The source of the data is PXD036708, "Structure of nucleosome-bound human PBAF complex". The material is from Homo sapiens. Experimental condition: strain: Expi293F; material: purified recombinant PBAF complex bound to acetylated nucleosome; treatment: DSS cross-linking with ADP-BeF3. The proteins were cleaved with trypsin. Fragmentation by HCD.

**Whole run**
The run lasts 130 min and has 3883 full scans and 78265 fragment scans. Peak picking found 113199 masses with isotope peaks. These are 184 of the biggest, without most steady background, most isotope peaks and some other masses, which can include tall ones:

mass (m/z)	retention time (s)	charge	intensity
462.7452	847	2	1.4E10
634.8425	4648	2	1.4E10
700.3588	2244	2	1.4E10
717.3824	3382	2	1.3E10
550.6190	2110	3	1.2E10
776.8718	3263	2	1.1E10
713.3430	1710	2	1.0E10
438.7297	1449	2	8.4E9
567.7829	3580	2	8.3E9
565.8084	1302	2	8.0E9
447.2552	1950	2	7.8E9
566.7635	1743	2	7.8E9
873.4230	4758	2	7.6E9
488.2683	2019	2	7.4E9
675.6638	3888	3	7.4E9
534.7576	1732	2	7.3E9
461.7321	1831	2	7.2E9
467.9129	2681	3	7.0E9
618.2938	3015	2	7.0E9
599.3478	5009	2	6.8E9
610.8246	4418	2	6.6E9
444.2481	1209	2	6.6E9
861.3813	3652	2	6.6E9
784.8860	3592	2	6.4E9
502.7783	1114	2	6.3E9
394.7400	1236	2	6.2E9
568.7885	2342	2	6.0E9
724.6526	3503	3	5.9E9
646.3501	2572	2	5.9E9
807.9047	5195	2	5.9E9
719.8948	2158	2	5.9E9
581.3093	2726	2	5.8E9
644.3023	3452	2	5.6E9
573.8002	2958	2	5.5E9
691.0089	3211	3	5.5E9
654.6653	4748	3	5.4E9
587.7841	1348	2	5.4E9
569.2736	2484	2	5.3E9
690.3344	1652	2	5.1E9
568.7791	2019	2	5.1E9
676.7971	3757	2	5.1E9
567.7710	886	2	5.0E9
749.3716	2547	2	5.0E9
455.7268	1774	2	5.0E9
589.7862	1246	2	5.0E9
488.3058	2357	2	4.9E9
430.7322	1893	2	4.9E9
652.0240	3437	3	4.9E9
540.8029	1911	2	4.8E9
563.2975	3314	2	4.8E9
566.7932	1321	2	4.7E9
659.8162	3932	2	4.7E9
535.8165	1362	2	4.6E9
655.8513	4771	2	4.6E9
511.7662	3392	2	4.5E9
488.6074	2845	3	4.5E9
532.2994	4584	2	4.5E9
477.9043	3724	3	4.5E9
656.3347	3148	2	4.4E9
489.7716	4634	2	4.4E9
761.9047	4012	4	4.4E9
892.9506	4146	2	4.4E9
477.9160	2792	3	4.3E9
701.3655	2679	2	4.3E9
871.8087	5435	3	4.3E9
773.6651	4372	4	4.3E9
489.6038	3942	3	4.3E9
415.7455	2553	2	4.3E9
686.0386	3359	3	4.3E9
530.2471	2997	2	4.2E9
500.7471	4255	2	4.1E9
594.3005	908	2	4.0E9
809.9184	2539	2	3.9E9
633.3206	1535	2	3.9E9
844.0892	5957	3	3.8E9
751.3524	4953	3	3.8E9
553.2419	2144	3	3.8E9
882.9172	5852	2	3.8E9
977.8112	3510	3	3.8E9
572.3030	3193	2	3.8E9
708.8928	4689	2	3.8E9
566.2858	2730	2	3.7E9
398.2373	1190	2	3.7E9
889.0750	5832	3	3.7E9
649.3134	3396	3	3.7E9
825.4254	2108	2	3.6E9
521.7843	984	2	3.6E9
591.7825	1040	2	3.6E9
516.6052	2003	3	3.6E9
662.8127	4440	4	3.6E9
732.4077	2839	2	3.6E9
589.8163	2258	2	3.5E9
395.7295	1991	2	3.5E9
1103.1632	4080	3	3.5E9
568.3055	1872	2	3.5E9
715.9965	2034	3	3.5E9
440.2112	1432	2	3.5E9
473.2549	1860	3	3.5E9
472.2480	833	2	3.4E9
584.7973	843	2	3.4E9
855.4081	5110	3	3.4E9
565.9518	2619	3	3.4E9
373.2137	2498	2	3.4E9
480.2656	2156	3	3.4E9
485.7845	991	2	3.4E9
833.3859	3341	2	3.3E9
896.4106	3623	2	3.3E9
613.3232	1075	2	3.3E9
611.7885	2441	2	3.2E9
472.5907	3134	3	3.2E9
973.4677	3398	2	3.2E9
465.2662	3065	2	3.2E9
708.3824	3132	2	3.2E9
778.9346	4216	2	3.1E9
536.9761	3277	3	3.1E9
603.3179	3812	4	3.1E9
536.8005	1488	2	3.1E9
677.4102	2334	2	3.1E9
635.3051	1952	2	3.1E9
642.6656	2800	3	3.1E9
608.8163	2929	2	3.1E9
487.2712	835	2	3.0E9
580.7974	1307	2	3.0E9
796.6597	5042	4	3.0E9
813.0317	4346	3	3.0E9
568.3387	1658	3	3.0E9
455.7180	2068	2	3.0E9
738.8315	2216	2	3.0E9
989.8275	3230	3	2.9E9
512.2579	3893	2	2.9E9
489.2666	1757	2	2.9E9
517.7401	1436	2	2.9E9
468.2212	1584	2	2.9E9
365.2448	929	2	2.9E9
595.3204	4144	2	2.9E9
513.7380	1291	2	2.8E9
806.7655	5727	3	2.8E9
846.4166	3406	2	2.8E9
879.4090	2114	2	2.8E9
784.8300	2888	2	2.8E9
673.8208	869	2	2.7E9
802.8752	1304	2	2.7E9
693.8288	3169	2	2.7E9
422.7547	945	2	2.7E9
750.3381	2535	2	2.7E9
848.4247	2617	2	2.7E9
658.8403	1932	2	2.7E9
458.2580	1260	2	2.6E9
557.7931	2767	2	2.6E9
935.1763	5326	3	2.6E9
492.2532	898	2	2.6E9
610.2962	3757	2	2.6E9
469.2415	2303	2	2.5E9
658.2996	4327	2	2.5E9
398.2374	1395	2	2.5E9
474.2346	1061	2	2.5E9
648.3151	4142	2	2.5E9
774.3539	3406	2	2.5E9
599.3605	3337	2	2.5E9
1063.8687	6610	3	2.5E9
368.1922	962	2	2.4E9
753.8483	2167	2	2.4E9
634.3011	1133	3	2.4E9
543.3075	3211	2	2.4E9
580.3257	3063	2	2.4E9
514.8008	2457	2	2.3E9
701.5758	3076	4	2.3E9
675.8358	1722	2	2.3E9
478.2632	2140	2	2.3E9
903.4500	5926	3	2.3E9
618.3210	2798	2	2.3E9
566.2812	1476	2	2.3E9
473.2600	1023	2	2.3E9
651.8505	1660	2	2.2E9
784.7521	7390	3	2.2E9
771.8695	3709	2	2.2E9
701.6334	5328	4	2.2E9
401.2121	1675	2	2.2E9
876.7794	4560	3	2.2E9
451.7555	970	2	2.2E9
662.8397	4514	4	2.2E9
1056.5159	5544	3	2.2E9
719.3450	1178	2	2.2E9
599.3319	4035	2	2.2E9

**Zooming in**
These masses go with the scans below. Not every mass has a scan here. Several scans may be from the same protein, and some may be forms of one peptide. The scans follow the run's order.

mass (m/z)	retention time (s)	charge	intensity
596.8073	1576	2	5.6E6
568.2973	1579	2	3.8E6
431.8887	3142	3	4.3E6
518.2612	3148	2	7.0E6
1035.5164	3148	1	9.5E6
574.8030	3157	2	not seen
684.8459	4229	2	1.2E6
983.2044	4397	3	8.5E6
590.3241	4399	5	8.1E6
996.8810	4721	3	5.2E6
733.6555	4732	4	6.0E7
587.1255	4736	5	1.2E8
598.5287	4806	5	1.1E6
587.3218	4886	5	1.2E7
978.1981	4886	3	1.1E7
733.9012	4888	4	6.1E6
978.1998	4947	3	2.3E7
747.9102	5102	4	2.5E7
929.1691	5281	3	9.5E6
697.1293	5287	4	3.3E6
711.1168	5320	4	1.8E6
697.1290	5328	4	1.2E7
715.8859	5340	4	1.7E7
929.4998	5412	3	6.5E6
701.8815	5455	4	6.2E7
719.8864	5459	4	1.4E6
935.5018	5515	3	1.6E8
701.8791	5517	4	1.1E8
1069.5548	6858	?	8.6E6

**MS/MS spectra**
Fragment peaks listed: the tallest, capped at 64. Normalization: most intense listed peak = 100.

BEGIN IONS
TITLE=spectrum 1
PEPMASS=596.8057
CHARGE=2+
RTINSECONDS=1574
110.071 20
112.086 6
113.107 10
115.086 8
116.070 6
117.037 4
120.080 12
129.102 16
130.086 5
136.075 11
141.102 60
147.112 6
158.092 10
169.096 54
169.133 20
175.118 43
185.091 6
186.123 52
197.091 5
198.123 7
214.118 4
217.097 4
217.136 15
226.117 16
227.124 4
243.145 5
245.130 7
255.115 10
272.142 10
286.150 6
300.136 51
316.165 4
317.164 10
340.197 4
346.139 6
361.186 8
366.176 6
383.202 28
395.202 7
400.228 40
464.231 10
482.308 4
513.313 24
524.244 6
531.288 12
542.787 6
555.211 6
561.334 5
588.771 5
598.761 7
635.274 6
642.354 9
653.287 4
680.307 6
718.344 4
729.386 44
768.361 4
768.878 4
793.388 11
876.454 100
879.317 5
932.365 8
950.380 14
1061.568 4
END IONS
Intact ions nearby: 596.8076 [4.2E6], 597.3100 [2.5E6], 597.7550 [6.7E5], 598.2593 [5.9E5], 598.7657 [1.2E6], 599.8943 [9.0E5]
Proposed sequence: MK(+57.02)FSEIPQR
P(correct): 75%
Other possibilities: another sequence or form (25%)
Protein: SWI/SNF-related matrix-associated actin-dependent regulator of chromatin subfamily D member 1 (SMARCD1, Q96GM5), if the peptide is right
Annotated peaks:
876.454	y7
300.136	b2-NH3
729.386	y6
175.118	y1
400.228	y3
383.202	y3-NH3
513.313	y4
226.117	int. PQ
531.288	y8++
120.080	immonium F
793.388	b6
158.092	y1-NH3
464.231	b3
317.164	b2
642.354	y5
198.123	int. PQ-CO
286.150	y2-NH3
680.307	b5
112.086	immonium R-NH3
1061.568	y8

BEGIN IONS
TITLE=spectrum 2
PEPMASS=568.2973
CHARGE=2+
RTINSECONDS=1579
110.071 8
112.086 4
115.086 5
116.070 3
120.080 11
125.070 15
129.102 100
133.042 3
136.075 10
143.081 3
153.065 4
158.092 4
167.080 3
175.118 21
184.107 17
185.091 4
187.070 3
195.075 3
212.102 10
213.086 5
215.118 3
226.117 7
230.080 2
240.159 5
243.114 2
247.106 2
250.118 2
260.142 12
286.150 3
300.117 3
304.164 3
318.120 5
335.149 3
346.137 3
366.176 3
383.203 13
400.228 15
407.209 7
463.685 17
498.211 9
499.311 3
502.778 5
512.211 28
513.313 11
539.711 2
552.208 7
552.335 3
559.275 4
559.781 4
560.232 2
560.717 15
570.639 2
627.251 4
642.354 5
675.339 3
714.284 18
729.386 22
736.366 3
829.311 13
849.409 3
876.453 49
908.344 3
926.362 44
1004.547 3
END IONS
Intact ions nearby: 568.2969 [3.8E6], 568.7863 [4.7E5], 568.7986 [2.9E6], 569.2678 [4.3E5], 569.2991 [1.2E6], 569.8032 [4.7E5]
Proposed sequence: MKFSEIPQR
P(correct): 99%
Protein: SWI/SNF-related matrix-associated actin-dependent regulator of chromatin subfamily D member 1 (SMARCD1, Q96GM5)
Annotated peaks:
876.453	y7
729.386	y6
175.118	y1
400.228	y3
383.203	y3-NH3
260.142	b2
513.313	y4
120.080	immonium F
407.209	b3
502.778	y8++
642.354	y5
559.781	precursor-NH3++
158.092	y1-NH3
112.086	immonium R-NH3
286.150	y2-NH3
736.366	b6
1004.547	y8
243.114	b2-NH3

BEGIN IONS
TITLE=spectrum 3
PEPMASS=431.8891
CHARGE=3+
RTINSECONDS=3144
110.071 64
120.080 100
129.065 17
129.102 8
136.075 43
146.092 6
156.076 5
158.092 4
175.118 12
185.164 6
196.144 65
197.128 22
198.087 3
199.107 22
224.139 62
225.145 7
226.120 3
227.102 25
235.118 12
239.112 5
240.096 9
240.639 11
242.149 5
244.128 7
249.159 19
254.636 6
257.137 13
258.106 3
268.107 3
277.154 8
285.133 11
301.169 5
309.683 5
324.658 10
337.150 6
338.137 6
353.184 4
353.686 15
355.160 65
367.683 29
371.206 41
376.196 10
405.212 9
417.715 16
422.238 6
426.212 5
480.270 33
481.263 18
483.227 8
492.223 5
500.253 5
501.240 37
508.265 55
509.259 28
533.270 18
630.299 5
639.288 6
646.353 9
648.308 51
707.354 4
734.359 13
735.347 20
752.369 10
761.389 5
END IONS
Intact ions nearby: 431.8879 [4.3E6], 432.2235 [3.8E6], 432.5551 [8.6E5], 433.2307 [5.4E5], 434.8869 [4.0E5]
Proposed sequence: YLQQIFES(-18.01)QR
P(correct): 55%
Other possibilities: YLQQIFE(-18.01)SQR (35%)
Protein: SWI/SNF-related matrix-associated actin-dependent regulator of chromatin subfamily D member 1 (SMARCD1, Q96GM5)
Annotated peaks under the best match:
120.080	immonium F
648.308	y5
136.075	immonium Y
501.240	y4
509.259	y8++
249.159	a2
533.270	b4
175.118	y1
324.658	y5++
405.212	b3
646.353	b5
483.227	y4-H2O
277.154	b2
630.299	y5-H2O
761.389	y6
500.253	y8-H2O++
426.212	precursor-NH3+++
158.092	y1-NH3

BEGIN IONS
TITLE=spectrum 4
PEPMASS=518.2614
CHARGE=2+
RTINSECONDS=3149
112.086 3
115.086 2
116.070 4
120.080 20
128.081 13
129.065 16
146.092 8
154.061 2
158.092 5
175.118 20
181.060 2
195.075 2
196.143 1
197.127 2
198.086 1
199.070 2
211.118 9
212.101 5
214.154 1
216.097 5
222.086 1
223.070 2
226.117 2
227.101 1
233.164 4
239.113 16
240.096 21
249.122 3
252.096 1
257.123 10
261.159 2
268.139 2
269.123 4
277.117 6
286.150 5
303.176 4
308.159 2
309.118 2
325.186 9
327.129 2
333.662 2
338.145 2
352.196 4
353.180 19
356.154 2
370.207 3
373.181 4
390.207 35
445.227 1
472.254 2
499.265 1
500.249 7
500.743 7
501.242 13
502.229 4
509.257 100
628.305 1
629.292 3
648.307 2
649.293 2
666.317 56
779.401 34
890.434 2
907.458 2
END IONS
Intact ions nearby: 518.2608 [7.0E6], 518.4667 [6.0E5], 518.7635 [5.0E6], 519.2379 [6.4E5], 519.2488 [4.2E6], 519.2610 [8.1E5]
Proposed sequence: QQIFESQR
P(correct): 99%
Protein: SWI/SNF-related matrix-associated actin-dependent regulator of chromatin subfamily D member 1 (SMARCD1, Q96GM5)
Annotated peaks:
509.257	precursor-H2O++
666.317	y5
390.207	y3
779.401	y6
240.096	b2-NH3
175.118	y1
120.080	immonium F
353.180	b3-NH3
239.113	b2-H2O
501.242	y4-H2O
257.123	b2
500.249	b4-NH3
277.117	int. FE
216.097	int. SQ
158.092	y1-NH3
286.150	y2-NH3
373.181	y3-NH3
303.176	y2
502.229	y4-NH3
233.164	int. IF-CO
352.196	b3-H2O
249.122	int. FE-CO
112.086	immonium R-NH3
370.207	b3
629.292	b5-NH3
261.159	int. IF
649.293	y5-NH3
333.662	y5++
907.458	y7
648.307	y5-H2O
890.434	y7-NH3
198.086	int. SQ-H2O
445.227	y7-H2O++
628.305	b5-H2O
499.265	b4-H2O

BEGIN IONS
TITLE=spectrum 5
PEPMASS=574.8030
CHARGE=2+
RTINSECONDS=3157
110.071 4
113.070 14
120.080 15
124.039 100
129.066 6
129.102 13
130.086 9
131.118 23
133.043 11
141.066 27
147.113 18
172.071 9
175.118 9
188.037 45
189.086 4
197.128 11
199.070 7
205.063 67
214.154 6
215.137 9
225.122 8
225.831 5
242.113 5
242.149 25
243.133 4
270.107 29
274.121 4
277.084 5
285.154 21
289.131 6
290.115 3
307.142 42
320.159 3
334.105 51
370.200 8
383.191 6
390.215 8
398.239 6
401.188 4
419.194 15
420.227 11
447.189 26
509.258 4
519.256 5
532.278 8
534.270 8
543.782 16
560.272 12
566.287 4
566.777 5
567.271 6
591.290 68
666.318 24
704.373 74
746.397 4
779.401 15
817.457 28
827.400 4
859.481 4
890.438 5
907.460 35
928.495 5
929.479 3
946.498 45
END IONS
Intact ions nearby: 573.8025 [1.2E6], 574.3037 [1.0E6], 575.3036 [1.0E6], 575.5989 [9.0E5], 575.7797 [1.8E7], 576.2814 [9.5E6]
Relative to scan 4, the neutral mass is about 113.08 Da heavier. Shared peaks include that scan's y1, y5, y6 and y7.
Proposed sequence: LQQIFESQR
P(correct): 99%
Protein: SWI/SNF-related matrix-associated actin-dependent regulator of chromatin subfamily D member 1 (SMARCD1, Q96GM5)
Annotated peaks:
907.460	y7
242.149	b2
666.318	y5
779.401	y6
120.080	immonium F
175.118	y1
225.122	b2-NH3
214.154	a2
890.438	y7-NH3
519.256	y4
566.287	precursor-NH3++
509.258	y8-H2O++

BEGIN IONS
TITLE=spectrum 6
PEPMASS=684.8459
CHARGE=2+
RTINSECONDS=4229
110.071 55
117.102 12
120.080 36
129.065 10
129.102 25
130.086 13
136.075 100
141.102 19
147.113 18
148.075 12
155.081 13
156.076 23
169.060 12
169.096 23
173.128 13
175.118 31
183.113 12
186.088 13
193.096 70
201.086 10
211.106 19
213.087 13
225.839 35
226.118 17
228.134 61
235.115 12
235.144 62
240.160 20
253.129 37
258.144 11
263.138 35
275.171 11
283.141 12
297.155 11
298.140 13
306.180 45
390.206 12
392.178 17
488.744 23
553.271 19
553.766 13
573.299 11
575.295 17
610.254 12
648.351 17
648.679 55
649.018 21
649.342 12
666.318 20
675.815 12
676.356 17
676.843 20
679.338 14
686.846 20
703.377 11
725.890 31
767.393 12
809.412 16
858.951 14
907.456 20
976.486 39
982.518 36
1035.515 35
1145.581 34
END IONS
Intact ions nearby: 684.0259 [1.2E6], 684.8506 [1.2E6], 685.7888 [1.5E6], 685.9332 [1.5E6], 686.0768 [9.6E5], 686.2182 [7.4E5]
Against scan 5, the neutral mass is about 220.09 Da heavier. Shared peaks include that scan's y1, y5 and y7.
Proposed sequence: (+57.02)-YLQQIFESQR
P(correct): 55%
Other possibilities: another sequence or form (45%)
Protein: SWI/SNF-related matrix-associated actin-dependent regulator of chromatin subfamily D member 1 (SMARCD1, Q96GM5), if the peptide is right
Annotated peaks:
136.075	immonium Y
193.096	a1
306.180	a2
120.080	immonium F
1035.515	y8
175.118	y1
666.318	y5
907.456	y7
390.206	y3
703.377	b5

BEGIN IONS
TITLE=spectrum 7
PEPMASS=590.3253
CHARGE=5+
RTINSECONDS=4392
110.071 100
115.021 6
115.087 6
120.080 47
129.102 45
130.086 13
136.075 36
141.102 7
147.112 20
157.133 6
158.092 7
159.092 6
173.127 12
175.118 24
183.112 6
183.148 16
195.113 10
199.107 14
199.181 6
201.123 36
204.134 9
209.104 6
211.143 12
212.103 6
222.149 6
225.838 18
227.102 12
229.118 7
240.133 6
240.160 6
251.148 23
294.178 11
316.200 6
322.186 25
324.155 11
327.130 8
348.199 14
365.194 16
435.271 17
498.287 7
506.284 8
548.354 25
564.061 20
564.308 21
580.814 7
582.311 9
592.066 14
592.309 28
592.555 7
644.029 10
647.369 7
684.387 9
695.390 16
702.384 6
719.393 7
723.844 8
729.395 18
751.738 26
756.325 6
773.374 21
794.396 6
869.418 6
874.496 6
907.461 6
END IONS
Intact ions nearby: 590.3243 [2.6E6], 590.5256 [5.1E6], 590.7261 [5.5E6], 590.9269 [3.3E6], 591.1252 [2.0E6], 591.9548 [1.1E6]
Proposed sequence: LHALLM(+15.99)PPEPIIINHVISVDPNDQKK
P(correct): 90%
Protein: SWI/SNF-related matrix-associated actin-dependent regulator of chromatin subfamily D member 1 (SMARCD1, Q96GM5)
Annotated peaks:
110.071	immonium H
129.102	y1-H2O
751.738	y20+++
548.354	b5
322.186	b3
251.148	b2
147.112	y1
729.395	y6
435.271	b4
365.194	y6++
695.390	b6
348.199	b6++
130.086	y1-NH3
324.155	int. PPE
644.029	y17+++
327.130	int. DPN
719.393	y19+++

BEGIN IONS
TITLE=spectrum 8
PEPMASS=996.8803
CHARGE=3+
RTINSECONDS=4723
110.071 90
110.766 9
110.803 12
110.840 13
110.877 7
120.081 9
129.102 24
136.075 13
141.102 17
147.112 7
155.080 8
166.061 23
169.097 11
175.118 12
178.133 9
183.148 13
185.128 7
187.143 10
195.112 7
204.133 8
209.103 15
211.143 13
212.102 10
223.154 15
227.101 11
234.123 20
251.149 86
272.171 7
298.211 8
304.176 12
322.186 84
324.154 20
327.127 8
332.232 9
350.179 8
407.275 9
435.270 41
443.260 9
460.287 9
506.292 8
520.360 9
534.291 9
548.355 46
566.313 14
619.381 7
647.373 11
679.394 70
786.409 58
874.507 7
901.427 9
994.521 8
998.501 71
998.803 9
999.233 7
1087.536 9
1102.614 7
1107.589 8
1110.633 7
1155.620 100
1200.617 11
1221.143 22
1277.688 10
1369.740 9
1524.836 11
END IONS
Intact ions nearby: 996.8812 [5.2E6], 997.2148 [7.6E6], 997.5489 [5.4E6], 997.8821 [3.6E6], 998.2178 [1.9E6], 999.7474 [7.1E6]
Proposed sequence: LHALLMPPEPIIINHVISVDPNDQK(+57.02)K
P(correct): 40%
Other possibilities: another sequence or form (60%)
Protein: SWI/SNF-related matrix-associated actin-dependent regulator of chromatin subfamily D member 1 (SMARCD1, Q96GM5), if the peptide is right
Annotated peaks:
1155.620	y20++
110.071	immonium H
251.149	b2
322.186	b3
679.394	b6
786.409	y6
548.355	b5
435.270	b4
129.102	y1-H2O
1221.143	y21++
324.154	int. PPE
209.103	int. HA
223.154	a2
211.143	int. PI
183.148	int. PI-CO
304.176	b3-H2O
227.101	int. PE
647.373	int. PPEPII
1200.617	y10
1277.688	y22++
212.102	int. PN
443.260	y3-NH3
1369.740	y24++
1087.536	y9
534.291	int. PPEPI
332.232	y2
901.427	y7
460.287	y3
407.275	a4
520.360	a5
298.211	int. ALL
327.127	int. DPN
185.128	int. AL
195.112	int. PP
147.112	y1

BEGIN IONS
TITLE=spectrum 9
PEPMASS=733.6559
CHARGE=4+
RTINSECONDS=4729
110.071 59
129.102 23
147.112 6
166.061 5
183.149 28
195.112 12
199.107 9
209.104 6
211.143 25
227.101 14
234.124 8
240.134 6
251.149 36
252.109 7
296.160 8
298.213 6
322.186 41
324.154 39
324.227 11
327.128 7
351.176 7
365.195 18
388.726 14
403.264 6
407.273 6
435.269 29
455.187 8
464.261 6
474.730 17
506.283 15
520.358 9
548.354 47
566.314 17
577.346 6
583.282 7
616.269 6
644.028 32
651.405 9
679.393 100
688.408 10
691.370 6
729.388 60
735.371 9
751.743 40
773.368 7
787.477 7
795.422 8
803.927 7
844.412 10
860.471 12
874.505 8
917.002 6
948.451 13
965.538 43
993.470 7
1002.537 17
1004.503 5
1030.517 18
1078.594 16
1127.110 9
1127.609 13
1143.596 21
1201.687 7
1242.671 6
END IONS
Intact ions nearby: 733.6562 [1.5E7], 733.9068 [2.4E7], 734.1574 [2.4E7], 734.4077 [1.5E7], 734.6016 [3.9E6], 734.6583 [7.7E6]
Relative to scan 7, this peptide measures about 16.00 Da lighter. Shared peaks include that scan's b3, b4, b5, y1, y6, y6++, y17+++ and y20+++. Shifted by that mass: that scan's b6 to 679.393.
Proposed sequence: LHALLMPPEPIIINHVISVDPNDQKK
P(correct): 99%
Protein: SWI/SNF-related matrix-associated actin-dependent regulator of chromatin subfamily D member 1 (SMARCD1, Q96GM5)
Annotated peaks:
679.393	b6
729.388	y6
110.071	immonium H
548.354	b5
965.538	y17++
322.186	b3
751.743	y20+++
324.154	int. PPE
251.149	b2
644.028	y17+++
435.269	b4
183.149	int. PI-CO
211.143	int. PI
129.102	y1-H2O
1143.596	y10
1030.517	y9
365.195	y6++
1002.537	b9
1078.594	y19++
388.726	b7++
227.101	int. PE
1127.609	y20++ isotope
195.112	int. PP
860.471	y15++
324.227	int. PII
688.408	int. PIIINH
844.412	y7
520.358	a5
199.107	int. PE-CO
1127.110	y20++
455.187	int. PNDQ
795.422	y21+++
327.128	int. DPN
583.282	int. PNDQK
252.109	int. NH
803.927	y14++
351.176	int. NHV
464.261	int. INHV
403.264	y3
209.104	int. HA
147.112	y1
1242.671	y11
407.273	a4
298.213	int. ALL

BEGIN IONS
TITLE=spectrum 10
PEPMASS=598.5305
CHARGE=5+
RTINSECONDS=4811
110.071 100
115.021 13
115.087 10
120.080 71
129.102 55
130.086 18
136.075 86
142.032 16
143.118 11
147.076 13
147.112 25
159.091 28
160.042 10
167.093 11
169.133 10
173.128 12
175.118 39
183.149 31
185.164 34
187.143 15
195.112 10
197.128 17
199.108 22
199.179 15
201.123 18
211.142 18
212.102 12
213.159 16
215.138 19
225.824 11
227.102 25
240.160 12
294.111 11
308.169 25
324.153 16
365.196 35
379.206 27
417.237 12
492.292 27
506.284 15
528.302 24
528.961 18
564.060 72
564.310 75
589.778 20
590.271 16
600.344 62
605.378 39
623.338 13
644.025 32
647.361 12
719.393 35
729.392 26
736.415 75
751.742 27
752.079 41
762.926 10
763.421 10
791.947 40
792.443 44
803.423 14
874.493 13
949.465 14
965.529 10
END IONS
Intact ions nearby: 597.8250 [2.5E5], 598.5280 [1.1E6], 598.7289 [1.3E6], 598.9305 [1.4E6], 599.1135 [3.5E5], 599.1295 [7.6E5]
Proposed sequence: (+57.02)-LHALLMPPEPIIINHVISVDPNDQKK
P(correct): 20%
Other possibilities: LH(+57.02)ALLMPPEPIIINHVISVDPNDQKK (15%); another sequence or form (65%)
Protein: SWI/SNF-related matrix-associated actin-dependent regulator of chromatin subfamily D member 1 (SMARCD1, Q96GM5), if the peptide is right
Annotated peaks under the best match:
110.071	immonium H
736.415	b6
129.102	y1-H2O
752.079	y20+++ isotope
605.378	b5
719.393	y19+++
365.196	y6++
644.025	y17+++
492.292	b4
379.206	b3
751.742	y20+++
729.392	y6
308.169	b2
147.112	y1
130.086	y1-NH3
324.153	int. PPE
417.237	b7++
143.118	a1
965.529	y17++

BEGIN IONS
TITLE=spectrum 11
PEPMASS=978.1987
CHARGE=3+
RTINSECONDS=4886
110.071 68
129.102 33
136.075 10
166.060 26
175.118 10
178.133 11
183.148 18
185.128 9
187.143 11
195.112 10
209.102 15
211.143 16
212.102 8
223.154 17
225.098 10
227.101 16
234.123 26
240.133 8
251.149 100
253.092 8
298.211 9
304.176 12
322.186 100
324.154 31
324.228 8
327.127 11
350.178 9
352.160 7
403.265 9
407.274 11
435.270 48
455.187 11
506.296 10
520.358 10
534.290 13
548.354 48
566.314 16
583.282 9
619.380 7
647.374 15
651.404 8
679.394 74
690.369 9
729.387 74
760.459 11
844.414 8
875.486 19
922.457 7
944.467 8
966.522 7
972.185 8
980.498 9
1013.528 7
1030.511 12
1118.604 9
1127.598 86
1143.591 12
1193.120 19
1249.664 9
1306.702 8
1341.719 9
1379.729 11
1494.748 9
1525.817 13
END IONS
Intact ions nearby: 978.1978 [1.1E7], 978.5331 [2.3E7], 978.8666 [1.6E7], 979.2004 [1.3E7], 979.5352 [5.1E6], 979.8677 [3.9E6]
Against scan 9, this peptide measures about 0.98 Da heavier. The peaks in common include scan 9's b4, b5, b6, y3, y6, y7, y9 and y10. Moved by the same mass, divided by the ion's charge: that scan's y20++ to 1127.598.
Proposed sequence: LHALLMPPEPIIIN(+0.98)HVISVDPNDQKK
P(correct): 90%
Protein: SWI/SNF-related matrix-associated actin-dependent regulator of chromatin subfamily D member 1 (SMARCD1, Q96GM5)
Annotated peaks:
322.186	b3
251.149	b2
1127.598	y20++
729.387	y6
679.394	b6
110.071	immonium H
435.270	b4
548.354	b5
129.102	y1-H2O
324.154	int. PPE
1193.120	y21++
183.148	int. PI-CO
223.154	a2
211.143	int. PI
227.101	int. PE
647.374	int. PPEPII
209.102	int. HA
534.290	int. PPEPI
304.176	b3-H2O
1030.511	y9
1143.591	y10
1379.729	y12
327.127	int. DPN
407.274	a4
455.187	int. PNDQ
195.112	int. PP
520.358	a5
225.098	int. N(+0.98)H-CO
298.211	int. ALL
403.265	y3
1341.719	y24++
583.282	int. PNDQK
1249.664	y22++
185.128	int. AL
1494.748	y13
1118.604	y20-H2O++
690.369	y12++
324.228	int. PII
844.414	y7
212.102	int. PN
253.092	int. N(+0.98)H
352.160	int. N(+0.98)HV

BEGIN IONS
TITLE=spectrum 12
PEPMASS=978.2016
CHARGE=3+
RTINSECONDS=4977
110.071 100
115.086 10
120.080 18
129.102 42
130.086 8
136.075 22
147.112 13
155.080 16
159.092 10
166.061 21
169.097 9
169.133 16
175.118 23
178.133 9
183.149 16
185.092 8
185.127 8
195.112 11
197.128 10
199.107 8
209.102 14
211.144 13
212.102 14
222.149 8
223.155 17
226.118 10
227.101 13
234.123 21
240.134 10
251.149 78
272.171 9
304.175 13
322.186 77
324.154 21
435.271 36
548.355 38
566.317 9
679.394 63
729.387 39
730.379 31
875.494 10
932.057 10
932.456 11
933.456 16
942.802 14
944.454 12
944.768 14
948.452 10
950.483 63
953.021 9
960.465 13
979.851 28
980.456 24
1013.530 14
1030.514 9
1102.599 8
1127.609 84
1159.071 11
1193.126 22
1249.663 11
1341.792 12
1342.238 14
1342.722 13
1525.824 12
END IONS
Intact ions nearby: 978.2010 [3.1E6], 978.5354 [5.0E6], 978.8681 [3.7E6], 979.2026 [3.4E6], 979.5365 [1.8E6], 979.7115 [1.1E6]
The same precursor as scan 11, but 2 min later. The peaks in common include scan 11's b4, b5, b6, y6, y9, y20++, y21++ and y22++.
Proposed sequence: LHALLMPPEPIIIN(+0.98)HVISVDPNDQKK
P(correct): 75%
Other possibilities: another sequence or form (25%)
Protein: SWI/SNF-related matrix-associated actin-dependent regulator of chromatin subfamily D member 1 (SMARCD1, Q96GM5), if the peptide is right
Annotated peaks:
110.071	immonium H
1127.609	y20++
251.149	b2
322.186	b3
679.394	b6
129.102	y1-H2O
729.387	y6
548.355	b5
435.271	b4
1193.126	y21++
324.154	int. PPE
223.155	a2
183.149	int. PI-CO
209.102	int. HA
212.102	int. PN
147.112	y1
227.101	int. PE
211.144	int. PI
304.175	b3-H2O
1249.663	y22++
195.112	int. PP
1030.514	y9
130.086	y1-NH3
185.127	int. AL
1102.599	b20++
199.107	int. PE-CO

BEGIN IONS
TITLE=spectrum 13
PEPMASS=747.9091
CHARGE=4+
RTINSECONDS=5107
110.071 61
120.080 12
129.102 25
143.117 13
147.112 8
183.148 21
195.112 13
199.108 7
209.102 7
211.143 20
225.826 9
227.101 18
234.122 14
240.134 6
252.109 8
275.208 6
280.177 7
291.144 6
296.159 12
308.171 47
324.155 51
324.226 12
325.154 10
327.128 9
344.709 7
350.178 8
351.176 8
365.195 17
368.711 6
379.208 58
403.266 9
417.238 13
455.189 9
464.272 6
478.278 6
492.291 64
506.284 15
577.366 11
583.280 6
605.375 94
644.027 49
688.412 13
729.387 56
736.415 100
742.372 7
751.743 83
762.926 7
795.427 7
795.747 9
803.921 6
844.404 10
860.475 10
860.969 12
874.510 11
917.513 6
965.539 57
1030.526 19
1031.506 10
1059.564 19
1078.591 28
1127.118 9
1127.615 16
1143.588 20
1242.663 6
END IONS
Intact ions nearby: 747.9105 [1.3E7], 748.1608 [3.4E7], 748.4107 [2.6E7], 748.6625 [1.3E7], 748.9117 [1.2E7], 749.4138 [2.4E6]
Proposed sequence: (+57.02)-LHALLMPPEPIIINHVISVDPNDQKK
P(correct): 45%
Other possibilities: LH(+57.02)ALLMPPEPIIINHVISVDPNDQKK (25%); another sequence or form (30%)
Protein: SWI/SNF-related matrix-associated actin-dependent regulator of chromatin subfamily D member 1 (SMARCD1, Q96GM5), if the peptide is right
Annotated peaks under the best match:
736.415	b6
605.375	b5
751.743	y20+++
492.291	b4
110.071	immonium H
379.208	b3
965.539	y17++
729.387	y6
324.155	int. PPE
644.027	y17+++
308.171	b2
1078.591	y19++
129.102	y1-H2O
183.148	int. PI-CO
211.143	int. PI
1143.588	y10
1059.564	b9
227.101	int. PE
365.195	y6++
1127.615	y20++ isotope
143.117	a1
417.238	b7++
195.112	int. PP
688.412	int. PIIINH
324.226	int. PII
844.404	y7
860.475	y15++
455.189	int. PNDQ
327.128	int. DPN
1127.118	y20++
403.266	y3
147.112	y1
252.109	int. NH
351.176	int. NHV
199.108	int. PE-CO
209.102	int. HA
795.427	y21+++
280.177	a2
478.278	int. IINH
1242.663	y11
803.921	y14++
583.280	int. PNDQK
275.208	y2
368.711	b6++

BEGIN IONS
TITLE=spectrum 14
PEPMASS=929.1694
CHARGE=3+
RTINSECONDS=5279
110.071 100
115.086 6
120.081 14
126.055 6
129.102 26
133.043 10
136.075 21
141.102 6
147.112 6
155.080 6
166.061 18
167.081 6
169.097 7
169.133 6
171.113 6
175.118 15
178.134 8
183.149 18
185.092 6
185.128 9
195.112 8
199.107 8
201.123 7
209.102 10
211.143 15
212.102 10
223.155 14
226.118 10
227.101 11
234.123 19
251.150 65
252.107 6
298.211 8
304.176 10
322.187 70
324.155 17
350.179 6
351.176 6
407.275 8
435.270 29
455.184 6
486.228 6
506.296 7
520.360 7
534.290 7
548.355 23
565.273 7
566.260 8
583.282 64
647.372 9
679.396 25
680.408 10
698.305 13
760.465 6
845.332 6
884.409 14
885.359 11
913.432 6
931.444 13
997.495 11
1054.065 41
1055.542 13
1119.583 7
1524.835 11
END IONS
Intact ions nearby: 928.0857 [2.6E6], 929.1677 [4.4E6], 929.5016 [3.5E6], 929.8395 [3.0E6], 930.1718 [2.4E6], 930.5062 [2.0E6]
Proposed sequence: LHALLMPPEPIIINHVISVDPND(-18.01)QK
P(correct): 40%
Other possibilities: another sequence or form (60%)
Protein: SWI/SNF-related matrix-associated actin-dependent regulator of chromatin subfamily D member 1 (SMARCD1, Q96GM5), if the peptide is right
Annotated peaks:
110.071	immonium H
322.187	b3
251.150	b2
583.282	y5
1054.065	y19++
435.270	b4
129.102	y1-H2O
679.396	b6
548.355	b5
183.149	int. PI-CO
324.155	int. PPE
211.143	int. PI
884.409	y8
223.155	a2
698.305	y6
997.495	y9
227.101	int. PE
209.102	int. HA
212.102	int. PN
304.176	b3-H2O
647.372	int. PPEPII
185.128	int. AL
195.112	int. PP
407.275	a4
199.107	int. PE-CO
566.260	y5-NH3
298.211	int. ALL
1119.583	y20++
201.123	int. IS
520.360	a5
534.290	int. PPEPI
565.273	y5-H2O
252.107	int. NH
147.112	y1
351.176	int. NHV
486.228	y4

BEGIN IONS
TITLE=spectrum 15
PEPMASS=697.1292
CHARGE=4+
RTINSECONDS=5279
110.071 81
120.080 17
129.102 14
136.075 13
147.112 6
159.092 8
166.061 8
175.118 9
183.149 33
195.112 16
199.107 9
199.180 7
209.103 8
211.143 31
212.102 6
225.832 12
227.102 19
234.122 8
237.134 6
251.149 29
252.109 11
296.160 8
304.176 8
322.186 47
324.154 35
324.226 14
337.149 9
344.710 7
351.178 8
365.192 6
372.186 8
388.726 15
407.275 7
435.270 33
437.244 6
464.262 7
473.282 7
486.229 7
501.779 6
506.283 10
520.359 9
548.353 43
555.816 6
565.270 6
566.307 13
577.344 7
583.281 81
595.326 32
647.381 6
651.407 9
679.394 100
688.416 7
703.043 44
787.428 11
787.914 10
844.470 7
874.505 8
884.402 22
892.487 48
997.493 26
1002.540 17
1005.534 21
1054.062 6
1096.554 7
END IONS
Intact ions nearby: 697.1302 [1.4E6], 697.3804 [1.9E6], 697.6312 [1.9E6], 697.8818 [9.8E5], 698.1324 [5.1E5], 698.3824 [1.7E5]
Relative to scan 9, the neutral mass is about 146.11 Da lighter. Shared peaks include that scan's b2, b3, b4, b5, b6, b7++, b9 and y1. Shifted by that mass, divided by the ion's charge: scan 9's y6 to 583.281 (y5 here), y9 to 884.402 (y8 here), y10 to 997.493 (y9 here), y11 to 1096.554 (y10 here), y17++ to 892.487 (y16++ here).
Proposed sequence: LHALLMPPEPIIINHVISVDPND(-18.01)QK
P(correct): 85%
Other possibilities: another sequence or form (15%)
Protein: SWI/SNF-related matrix-associated actin-dependent regulator of chromatin subfamily D member 1 (SMARCD1, Q96GM5)
Annotated peaks:
679.394	b6
110.071	immonium H
583.281	y5
892.487	y16++
322.186	b3
703.043	y19+++
548.353	b5
324.154	int. PPE
183.149	int. PI-CO
435.270	b4
595.326	y16+++
211.143	int. PI
251.149	b2
997.493	y9
884.402	y8
1005.534	y18++
227.102	int. PE
1002.540	b9
195.112	int. PP
388.726	b7++
324.226	int. PII
129.102	y1-H2O
252.109	int. NH
520.359	a5
199.107	int. PE-CO
372.186	y3
209.103	int. HA
304.176	b3-H2O
351.178	int. NHV
407.275	a4
688.416	int. PIIINH
486.229	y4
1096.554	y10
464.262	int. INHV
565.270	y5-H2O
365.192	int. INH
1054.062	y19++
237.134	int. HV
147.112	y1
501.779	b9++
212.102	int. PN

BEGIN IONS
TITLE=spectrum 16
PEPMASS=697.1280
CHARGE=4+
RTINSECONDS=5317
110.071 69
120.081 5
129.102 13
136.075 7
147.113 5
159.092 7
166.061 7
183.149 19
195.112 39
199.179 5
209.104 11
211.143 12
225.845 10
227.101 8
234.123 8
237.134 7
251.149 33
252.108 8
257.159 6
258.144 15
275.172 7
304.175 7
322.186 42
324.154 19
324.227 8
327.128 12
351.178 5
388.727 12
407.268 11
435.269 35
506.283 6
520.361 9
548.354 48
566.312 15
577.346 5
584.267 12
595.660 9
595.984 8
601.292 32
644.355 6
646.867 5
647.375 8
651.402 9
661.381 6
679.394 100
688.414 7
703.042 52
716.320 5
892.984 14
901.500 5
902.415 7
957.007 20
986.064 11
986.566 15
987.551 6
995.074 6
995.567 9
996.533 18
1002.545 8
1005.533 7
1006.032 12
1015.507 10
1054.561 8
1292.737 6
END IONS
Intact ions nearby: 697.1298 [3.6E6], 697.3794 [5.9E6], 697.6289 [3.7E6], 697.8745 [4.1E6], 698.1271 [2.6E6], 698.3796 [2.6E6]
The same precursor as scan 15. A modification may sit on another residue here, which would move the fragments between the two sites. Shared peaks include scan 15's b3, b4, b5, b6, b7++, y1, y18++ and y19+++.
Proposed sequence: LHALLMPPE(-18.01)PIIINHVISVDPNDQK
P(correct): 70%
Other possibilities: another sequence or form (30%)
Protein: SWI/SNF-related matrix-associated actin-dependent regulator of chromatin subfamily D member 1 (SMARCD1, Q96GM5), if the peptide is right
Annotated peaks:
679.394	b6
110.071	immonium H
703.042	y19+++
548.354	b5
322.186	b3
195.112	int. PP
435.269	b4
251.149	b2
601.292	y5
957.007	y17++
183.149	int. PI-CO
996.533	y18-H2O++
986.566	b18++ isotope
258.144	y2-NH3
892.984	y16-NH3++
129.102	y1-H2O
211.143	int. PI
327.128	int. DPN
584.267	y5-NH3
388.727	b7++
1006.032	y18++ isotope
209.104	int. HA
986.064	b18++
1015.507	y9
651.402	a6
520.361	a5
252.108	int. NH
324.227	int. PII
304.175	b3-H2O
237.134	int. HV
902.415	y8
1005.533	y18++
688.414	int. PIIINH
275.172	y2
661.381	b6-H2O
257.159	y2-H2O
147.113	y1
351.178	int. NHV
716.320	y6

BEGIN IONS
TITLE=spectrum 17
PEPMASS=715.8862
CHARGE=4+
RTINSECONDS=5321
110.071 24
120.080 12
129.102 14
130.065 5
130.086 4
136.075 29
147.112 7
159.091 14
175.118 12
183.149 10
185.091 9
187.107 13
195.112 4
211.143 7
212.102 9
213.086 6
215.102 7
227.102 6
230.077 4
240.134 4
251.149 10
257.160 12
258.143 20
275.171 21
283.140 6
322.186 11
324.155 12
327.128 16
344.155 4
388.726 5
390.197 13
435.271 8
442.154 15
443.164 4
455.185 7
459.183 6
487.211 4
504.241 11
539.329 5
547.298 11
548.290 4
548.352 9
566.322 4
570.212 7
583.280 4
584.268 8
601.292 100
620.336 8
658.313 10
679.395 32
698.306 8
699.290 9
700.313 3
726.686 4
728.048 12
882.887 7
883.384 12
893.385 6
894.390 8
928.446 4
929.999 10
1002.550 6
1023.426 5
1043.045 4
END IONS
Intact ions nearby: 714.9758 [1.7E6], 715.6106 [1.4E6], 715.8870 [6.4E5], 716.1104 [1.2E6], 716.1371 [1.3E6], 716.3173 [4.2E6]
Compared with scan 9, the neutral mass is about 71.08 Da lighter. Shared peaks include that scan's b2, b3, b4, b5, b6, b7++, b9 and y1. Moved by the same mass, divided by the ion's charge: that scan's y17++ to 929.999 (y16++ here), y17+++ to 620.336 (y16+++ here), y19++ to 1043.045 (y18++ here), y20+++ to 728.048 (y19+++ here).
Proposed sequence: LHALLMPPEPIIINH(+57.02)VISVDPNDQK
P(correct): 70%
Other possibilities: another sequence or form (30%)
Protein: SWI/SNF-related matrix-associated actin-dependent regulator of chromatin subfamily D member 1 (SMARCD1, Q96GM5), if the peptide is right
Annotated peaks:
601.292	y5
679.395	b6
110.071	immonium H
275.171	y2
258.143	y2-NH3
327.128	int. DPN
442.154	int. DPND
129.102	y1-H2O
187.107	int. SV
390.197	y3
257.160	y2-H2O
324.155	int. PPE
728.048	y19+++
322.186	b3
504.241	y4
929.999	y16++
251.149	b2
183.149	int. PI-CO
699.290	y6-NH3
548.352	b5
185.091	int. DP-CO
212.102	int. PN
584.268	y5-NH3
620.336	y16+++
698.306	y6-H2O
435.271	b4
211.143	int. PI
147.112	y1
455.185	int. PNDQ
215.102	int. VD
213.086	int. DP
227.102	int. PE
1002.550	b9
388.726	b7++
487.211	y4-NH3
583.280	y5-H2O
230.077	int. ND
1043.045	y18++
130.086	y1-NH3
195.112	int. PP

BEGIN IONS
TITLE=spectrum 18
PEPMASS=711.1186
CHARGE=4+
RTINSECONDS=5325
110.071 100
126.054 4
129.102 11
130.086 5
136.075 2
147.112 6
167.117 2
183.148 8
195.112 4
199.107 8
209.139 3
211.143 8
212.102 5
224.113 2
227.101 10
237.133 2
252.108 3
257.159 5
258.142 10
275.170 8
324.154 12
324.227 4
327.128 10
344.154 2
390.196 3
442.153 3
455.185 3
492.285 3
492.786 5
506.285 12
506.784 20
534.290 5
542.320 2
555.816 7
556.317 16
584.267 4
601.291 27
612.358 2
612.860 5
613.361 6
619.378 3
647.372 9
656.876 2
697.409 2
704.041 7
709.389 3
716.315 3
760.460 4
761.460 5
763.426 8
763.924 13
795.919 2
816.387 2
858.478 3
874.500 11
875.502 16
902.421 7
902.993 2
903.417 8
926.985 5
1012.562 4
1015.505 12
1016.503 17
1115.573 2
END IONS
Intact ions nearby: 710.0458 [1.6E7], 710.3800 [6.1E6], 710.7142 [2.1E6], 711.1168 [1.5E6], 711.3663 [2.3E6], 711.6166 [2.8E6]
Proposed sequence: LHALLMPPEPIIINHVISVDPNDQK and a calcium ion in place of two protons (+37.947 Da), position not fixed by the fragments
P(correct): 40%
Other possibilities: another sequence or form (60%)
Protein: SWI/SNF-related matrix-associated actin-dependent regulator of chromatin subfamily D member 1 (SMARCD1, Q96GM5), if the peptide is right
Annotated peaks:
110.071	immonium H
601.291	y5
1015.505	y9
129.102	y1-H2O
327.128	int. DPN
258.142	y2-NH3
275.170	y2
902.421	y8
147.112	y1
257.159	y2-H2O
130.086	y1-NH3
324.227	int. PII
584.267	y5-NH3
716.315	y6
390.196	y3
709.389	b19+++
455.185	int. PNDQ
442.153	int. DPND
795.919	b14++

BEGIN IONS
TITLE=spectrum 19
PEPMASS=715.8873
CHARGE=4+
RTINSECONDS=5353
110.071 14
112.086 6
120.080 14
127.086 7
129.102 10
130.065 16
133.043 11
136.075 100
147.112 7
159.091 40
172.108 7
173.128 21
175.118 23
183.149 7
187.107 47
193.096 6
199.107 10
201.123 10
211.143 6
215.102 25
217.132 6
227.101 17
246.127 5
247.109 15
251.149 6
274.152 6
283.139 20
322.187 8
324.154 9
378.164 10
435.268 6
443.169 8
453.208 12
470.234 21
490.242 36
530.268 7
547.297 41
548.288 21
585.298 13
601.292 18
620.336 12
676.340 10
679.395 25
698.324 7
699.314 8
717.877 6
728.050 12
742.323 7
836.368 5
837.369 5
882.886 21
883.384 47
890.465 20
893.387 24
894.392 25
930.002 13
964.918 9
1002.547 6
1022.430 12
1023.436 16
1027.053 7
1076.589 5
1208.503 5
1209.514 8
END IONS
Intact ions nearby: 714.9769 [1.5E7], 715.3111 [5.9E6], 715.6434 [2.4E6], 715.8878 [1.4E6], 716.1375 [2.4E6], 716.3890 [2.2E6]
Proposed sequence: LHALLMPPEPIIINH(+57.02)VISVDPNDQK
P(correct): 25%
Other possibilities: LHALLMPPEPIIINHVISVD(+57.02)PNDQK (5%); another sequence or form (70%)
Protein: SWI/SNF-related matrix-associated actin-dependent regulator of chromatin subfamily D member 1 (SMARCD1, Q96GM5), if the peptide is right
Annotated peaks under the best match:
679.395	b6
601.292	y5
110.071	immonium H
930.002	y16++
728.050	y19+++
620.336	y16+++
129.102	y1-H2O
322.187	b3
147.112	y1
251.149	b2
1002.547	b9
435.268	b4

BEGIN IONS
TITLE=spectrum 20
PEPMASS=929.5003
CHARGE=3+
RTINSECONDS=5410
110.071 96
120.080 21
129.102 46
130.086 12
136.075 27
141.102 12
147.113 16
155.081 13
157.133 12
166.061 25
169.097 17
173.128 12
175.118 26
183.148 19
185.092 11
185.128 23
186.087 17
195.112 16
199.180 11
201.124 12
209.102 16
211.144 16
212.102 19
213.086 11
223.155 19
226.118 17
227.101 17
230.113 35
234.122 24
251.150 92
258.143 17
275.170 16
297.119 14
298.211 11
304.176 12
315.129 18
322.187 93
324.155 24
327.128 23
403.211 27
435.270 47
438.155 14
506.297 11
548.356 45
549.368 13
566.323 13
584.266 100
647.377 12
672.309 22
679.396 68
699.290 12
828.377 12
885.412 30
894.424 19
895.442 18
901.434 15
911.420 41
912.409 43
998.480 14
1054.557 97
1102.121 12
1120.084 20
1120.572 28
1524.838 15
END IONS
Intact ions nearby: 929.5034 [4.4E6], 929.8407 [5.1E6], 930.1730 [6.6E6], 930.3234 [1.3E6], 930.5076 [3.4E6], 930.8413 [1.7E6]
Proposed sequence: LHALLMPPEPIIINHVISVDPN(-17.03)DQK
P(correct): 40%
Other possibilities: another sequence or form (60%)
Protein: SWI/SNF-related matrix-associated actin-dependent regulator of chromatin subfamily D member 1 (SMARCD1, Q96GM5), if the peptide is right
Annotated peaks:
584.266	y5
1054.557	y19++
110.071	immonium H
322.187	b3
251.150	b2
679.396	b6
435.270	b4
129.102	y1-H2O
548.356	b5
324.155	int. PPE
185.128	int. AL
1120.084	y20++
223.155	a2
183.148	int. PI-CO
258.143	y2-NH3
227.101	int. PE
195.112	int. PP
275.170	y2
211.144	int. PI
209.102	int. HA
147.113	y1
998.480	y9
201.124	int. IS
130.086	y1-NH3
647.377	int. PPEPII
304.176	b3-H2O
699.290	y6
1102.121	b20++
157.133	int. AL-CO
173.128	int. IS-CO
185.092	int. DP-CO
298.211	int. ALL
213.086	int. DP

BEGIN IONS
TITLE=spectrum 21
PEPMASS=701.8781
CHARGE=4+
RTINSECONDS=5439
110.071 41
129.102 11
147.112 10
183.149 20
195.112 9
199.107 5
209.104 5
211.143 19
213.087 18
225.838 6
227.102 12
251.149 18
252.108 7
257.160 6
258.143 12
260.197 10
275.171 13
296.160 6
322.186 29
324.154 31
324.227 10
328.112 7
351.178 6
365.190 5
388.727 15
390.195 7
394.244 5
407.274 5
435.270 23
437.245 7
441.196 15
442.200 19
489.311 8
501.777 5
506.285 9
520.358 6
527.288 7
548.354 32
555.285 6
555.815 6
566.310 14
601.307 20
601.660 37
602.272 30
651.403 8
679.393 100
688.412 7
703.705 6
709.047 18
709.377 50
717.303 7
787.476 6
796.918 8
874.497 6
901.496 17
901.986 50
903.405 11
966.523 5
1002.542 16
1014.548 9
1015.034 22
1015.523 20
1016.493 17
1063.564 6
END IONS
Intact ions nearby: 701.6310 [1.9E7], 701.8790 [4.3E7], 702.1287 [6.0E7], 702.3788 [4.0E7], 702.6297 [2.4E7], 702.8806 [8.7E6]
Relative to scan 11, the neutral mass is about 128.09 Da lighter. Shared peaks include that scan's b2, b3, b4, b5 and b6. Moved by the same mass, divided by the ion's charge: that scan's y3 to 275.171 (y2 here), y20++ to 1063.564 (y19++ here).
Proposed sequence: LHALLMPPEPIIINHVISVDPN(+0.98)DQK
P(correct): 98%
Protein: SWI/SNF-related matrix-associated actin-dependent regulator of chromatin subfamily D member 1 (SMARCD1, Q96GM5)
Annotated peaks:
679.393	b6
901.986	y16++
709.377	y19+++
110.071	immonium H
601.660	y16+++
548.354	b5
324.154	int. PPE
602.272	y5
322.186	b3
435.270	b4
1015.034	y18++
183.149	int. PI-CO
211.143	int. PI
213.087	int. DP
251.149	b2
1016.493	y9
1002.542	b9
388.727	b7++
275.171	y2
227.102	int. PE
258.143	y2-NH3
129.102	y1-H2O
903.405	y8
147.112	y1
324.227	int. PII
195.112	int. PP
796.918	y14++
651.403	a6
252.108	int. NH
328.112	int. DPN(+0.98)
717.303	y6
688.412	int. PIIINH
390.195	y3
257.160	y2-H2O
1063.564	y19++
520.358	a5
351.178	int. NHV
209.104	int. HA
501.777	b9++
199.107	int. PE-CO
365.190	int. INH
407.274	a4

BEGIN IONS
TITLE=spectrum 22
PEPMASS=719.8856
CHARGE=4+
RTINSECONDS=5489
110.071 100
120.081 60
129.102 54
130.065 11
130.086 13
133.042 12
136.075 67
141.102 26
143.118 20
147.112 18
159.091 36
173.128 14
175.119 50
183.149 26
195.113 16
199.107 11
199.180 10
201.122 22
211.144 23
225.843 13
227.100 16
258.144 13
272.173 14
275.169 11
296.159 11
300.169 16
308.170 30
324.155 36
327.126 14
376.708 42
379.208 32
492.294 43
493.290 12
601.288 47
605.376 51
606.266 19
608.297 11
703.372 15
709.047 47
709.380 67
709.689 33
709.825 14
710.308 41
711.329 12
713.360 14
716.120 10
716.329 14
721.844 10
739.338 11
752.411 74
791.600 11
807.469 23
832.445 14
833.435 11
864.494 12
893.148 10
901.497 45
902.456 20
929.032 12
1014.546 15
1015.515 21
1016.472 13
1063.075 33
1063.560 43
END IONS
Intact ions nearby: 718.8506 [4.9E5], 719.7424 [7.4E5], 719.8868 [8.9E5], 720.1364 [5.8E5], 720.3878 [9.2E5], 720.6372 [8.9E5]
Proposed sequence: (+57.02)-LHALLM(+15.99)PPEPIIINHVISVDPNDQK
P(correct): 55%
Other possibilities: LH(+57.02)ALLM(+15.99)PPEPIIINHVISVDPNDQK (15%); another sequence or form (30%)
Protein: SWI/SNF-related matrix-associated actin-dependent regulator of chromatin subfamily D member 1 (SMARCD1, Q96GM5), if the peptide is right
Annotated peaks under the best match:
110.071	immonium H
752.411	b6
709.380	y19+++ isotope
129.102	y1-H2O
605.376	b5
709.047	y19+++
601.288	y5
901.497	y16++
492.294	b4
376.708	b6++
324.155	int. PPE
1063.075	y19++
379.208	b3
308.170	b2
183.149	int. PI-CO
211.144	int. PI
201.122	int. IS
1015.515	y9
143.118	a1
147.112	y1
195.113	int. PP
227.100	int. PE
1014.546	y18++
173.128	int. IS-CO
716.329	y6
130.086	y1-NH3
258.144	y2-NH3
275.169	y2
199.107	int. PE-CO
833.435	y22+++

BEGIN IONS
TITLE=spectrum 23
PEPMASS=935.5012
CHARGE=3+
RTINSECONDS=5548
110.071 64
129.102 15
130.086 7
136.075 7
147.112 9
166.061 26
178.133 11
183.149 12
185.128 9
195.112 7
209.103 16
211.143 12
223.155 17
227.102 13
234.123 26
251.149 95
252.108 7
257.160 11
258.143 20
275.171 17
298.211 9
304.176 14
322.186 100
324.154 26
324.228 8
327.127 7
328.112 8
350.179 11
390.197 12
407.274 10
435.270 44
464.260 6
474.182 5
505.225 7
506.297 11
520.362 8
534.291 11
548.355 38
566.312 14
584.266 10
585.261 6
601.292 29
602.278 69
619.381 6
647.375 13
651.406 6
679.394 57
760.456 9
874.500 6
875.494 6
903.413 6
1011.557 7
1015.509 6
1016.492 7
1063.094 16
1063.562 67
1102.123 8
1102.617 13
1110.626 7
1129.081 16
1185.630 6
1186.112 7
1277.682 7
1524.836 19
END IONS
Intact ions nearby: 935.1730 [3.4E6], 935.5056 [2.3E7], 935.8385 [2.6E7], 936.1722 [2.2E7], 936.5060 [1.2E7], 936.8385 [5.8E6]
The same neutral mass as scan 21, in a different charge state, but 2 min later. The peaks in common include that scan's b6, y1, y2, y3, y5, y8, y9 and y19++.
Proposed sequence: LHALLMPPEPIIINHVISVDPN(+0.98)DQK
P(correct): 98%
Protein: SWI/SNF-related matrix-associated actin-dependent regulator of chromatin subfamily D member 1 (SMARCD1, Q96GM5)
Annotated peaks:
322.186	b3
251.149	b2
602.278	y5
1063.562	y19++
110.071	immonium H
679.394	b6
435.270	b4
548.355	b5
324.154	int. PPE
258.143	y2-NH3
275.171	y2
223.155	a2
1129.081	y20++
209.103	int. HA
129.102	y1-H2O
304.176	b3-H2O
227.102	int. PE
1102.617	b20++ isotope
647.375	int. PPEPII
390.197	y3
211.143	int. PI
183.149	int. PI-CO
534.291	int. PPEPI
257.160	y2-H2O
407.274	a4
584.266	y5-H2O
185.128	int. AL
298.211	int. ALL
147.112	y1
520.362	a5
324.228	int. PII
1102.123	b20++
328.112	int. DPN(+0.98)
1277.682	y23++
130.086	y1-NH3
505.225	y4
1016.492	y9
195.112	int. PP
252.108	int. NH
1185.630	y21++
464.260	int. INHV
903.413	y8

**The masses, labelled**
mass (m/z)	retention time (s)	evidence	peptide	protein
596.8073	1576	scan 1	MK(+57.02)FSEIPQR (uncertain)	SMARCD1, if the peptide is right
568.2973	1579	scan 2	MKFSEIPQR	SMARCD1
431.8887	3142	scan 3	YLQQIFES(-18.01)QR (site uncertain)	SMARCD1
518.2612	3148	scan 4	QQIFESQR	SMARCD1
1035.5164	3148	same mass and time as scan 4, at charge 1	QQIFESQR	SMARCD1
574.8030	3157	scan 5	LQQIFESQR	SMARCD1
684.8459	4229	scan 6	(+57.02)-YLQQIFESQR (uncertain)	SMARCD1, if the peptide is right
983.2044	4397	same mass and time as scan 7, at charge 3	LHALLM(+15.99)PPEPIIINHVISVDPNDQKK	SMARCD1
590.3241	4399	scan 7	LHALLM(+15.99)PPEPIIINHVISVDPNDQKK	SMARCD1
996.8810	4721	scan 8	LHALLMPPEPIIINHVISVDPNDQK(+57.02)K (only a guess)	SMARCD1, if the peptide is right
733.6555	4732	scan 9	LHALLMPPEPIIINHVISVDPNDQKK	SMARCD1
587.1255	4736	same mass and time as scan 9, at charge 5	LHALLMPPEPIIINHVISVDPNDQKK	SMARCD1
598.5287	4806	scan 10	(+57.02)-LHALLMPPEPIIINHVISVDPNDQKK (only a guess)	SMARCD1, if the peptide is right
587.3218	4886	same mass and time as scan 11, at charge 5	LHALLMPPEPIIIN(+0.98)HVISVDPNDQKK	SMARCD1
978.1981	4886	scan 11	LHALLMPPEPIIIN(+0.98)HVISVDPNDQKK	SMARCD1
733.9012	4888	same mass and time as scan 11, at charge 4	LHALLMPPEPIIIN(+0.98)HVISVDPNDQKK	SMARCD1
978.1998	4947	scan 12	LHALLMPPEPIIIN(+0.98)HVISVDPNDQKK (uncertain)	SMARCD1, if the peptide is right
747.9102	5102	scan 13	(+57.02)-LHALLMPPEPIIINHVISVDPNDQKK (only a guess)	SMARCD1, if the peptide is right
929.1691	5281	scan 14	LHALLMPPEPIIINHVISVDPND(-18.01)QK (only a guess)	SMARCD1, if the peptide is right
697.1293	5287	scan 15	LHALLMPPEPIIINHVISVDPND(-18.01)QK	SMARCD1
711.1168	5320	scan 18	LHALLMPPEPIIINHVISVDPNDQK plus a calcium ion in place of two protons (+37.947 Da), site not determined (only a guess)	SMARCD1, if the peptide is right
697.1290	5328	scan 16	LHALLMPPE(-18.01)PIIINHVISVDPNDQK (uncertain)	SMARCD1, if the peptide is right
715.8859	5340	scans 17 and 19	LHALLMPPEPIIINH(+57.02)VISVDPNDQK (uncertain)	SMARCD1, if the peptide is right
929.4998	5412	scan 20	LHALLMPPEPIIINHVISVDPN(-17.03)DQK (only a guess)	SMARCD1, if the peptide is right
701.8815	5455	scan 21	LHALLMPPEPIIINHVISVDPN(+0.98)DQK	SMARCD1
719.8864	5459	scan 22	(+57.02)-LHALLM(+15.99)PPEPIIINHVISVDPNDQK (uncertain)	SMARCD1, if the peptide is right
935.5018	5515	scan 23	LHALLMPPEPIIINHVISVDPN(+0.98)DQK	SMARCD1
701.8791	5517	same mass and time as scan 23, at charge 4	LHALLMPPEPIIINHVISVDPN(+0.98)DQK	SMARCD1
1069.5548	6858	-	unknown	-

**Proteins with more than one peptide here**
- Scans 2, 3, 4, 5, 7, 9, 11, 15, 21 and 23: 6 peptides of SWI/SNF-related matrix-associated actin-dependent regulator of chromatin subfamily D member 1 (SMARCD1, Q96GM5). These scans cover residues 342-386 of its 515 residues. Scans 1, 6, 8, 10, 12, 13, 14, 16, 17, 18, 19, 20 and 22 may belong here too.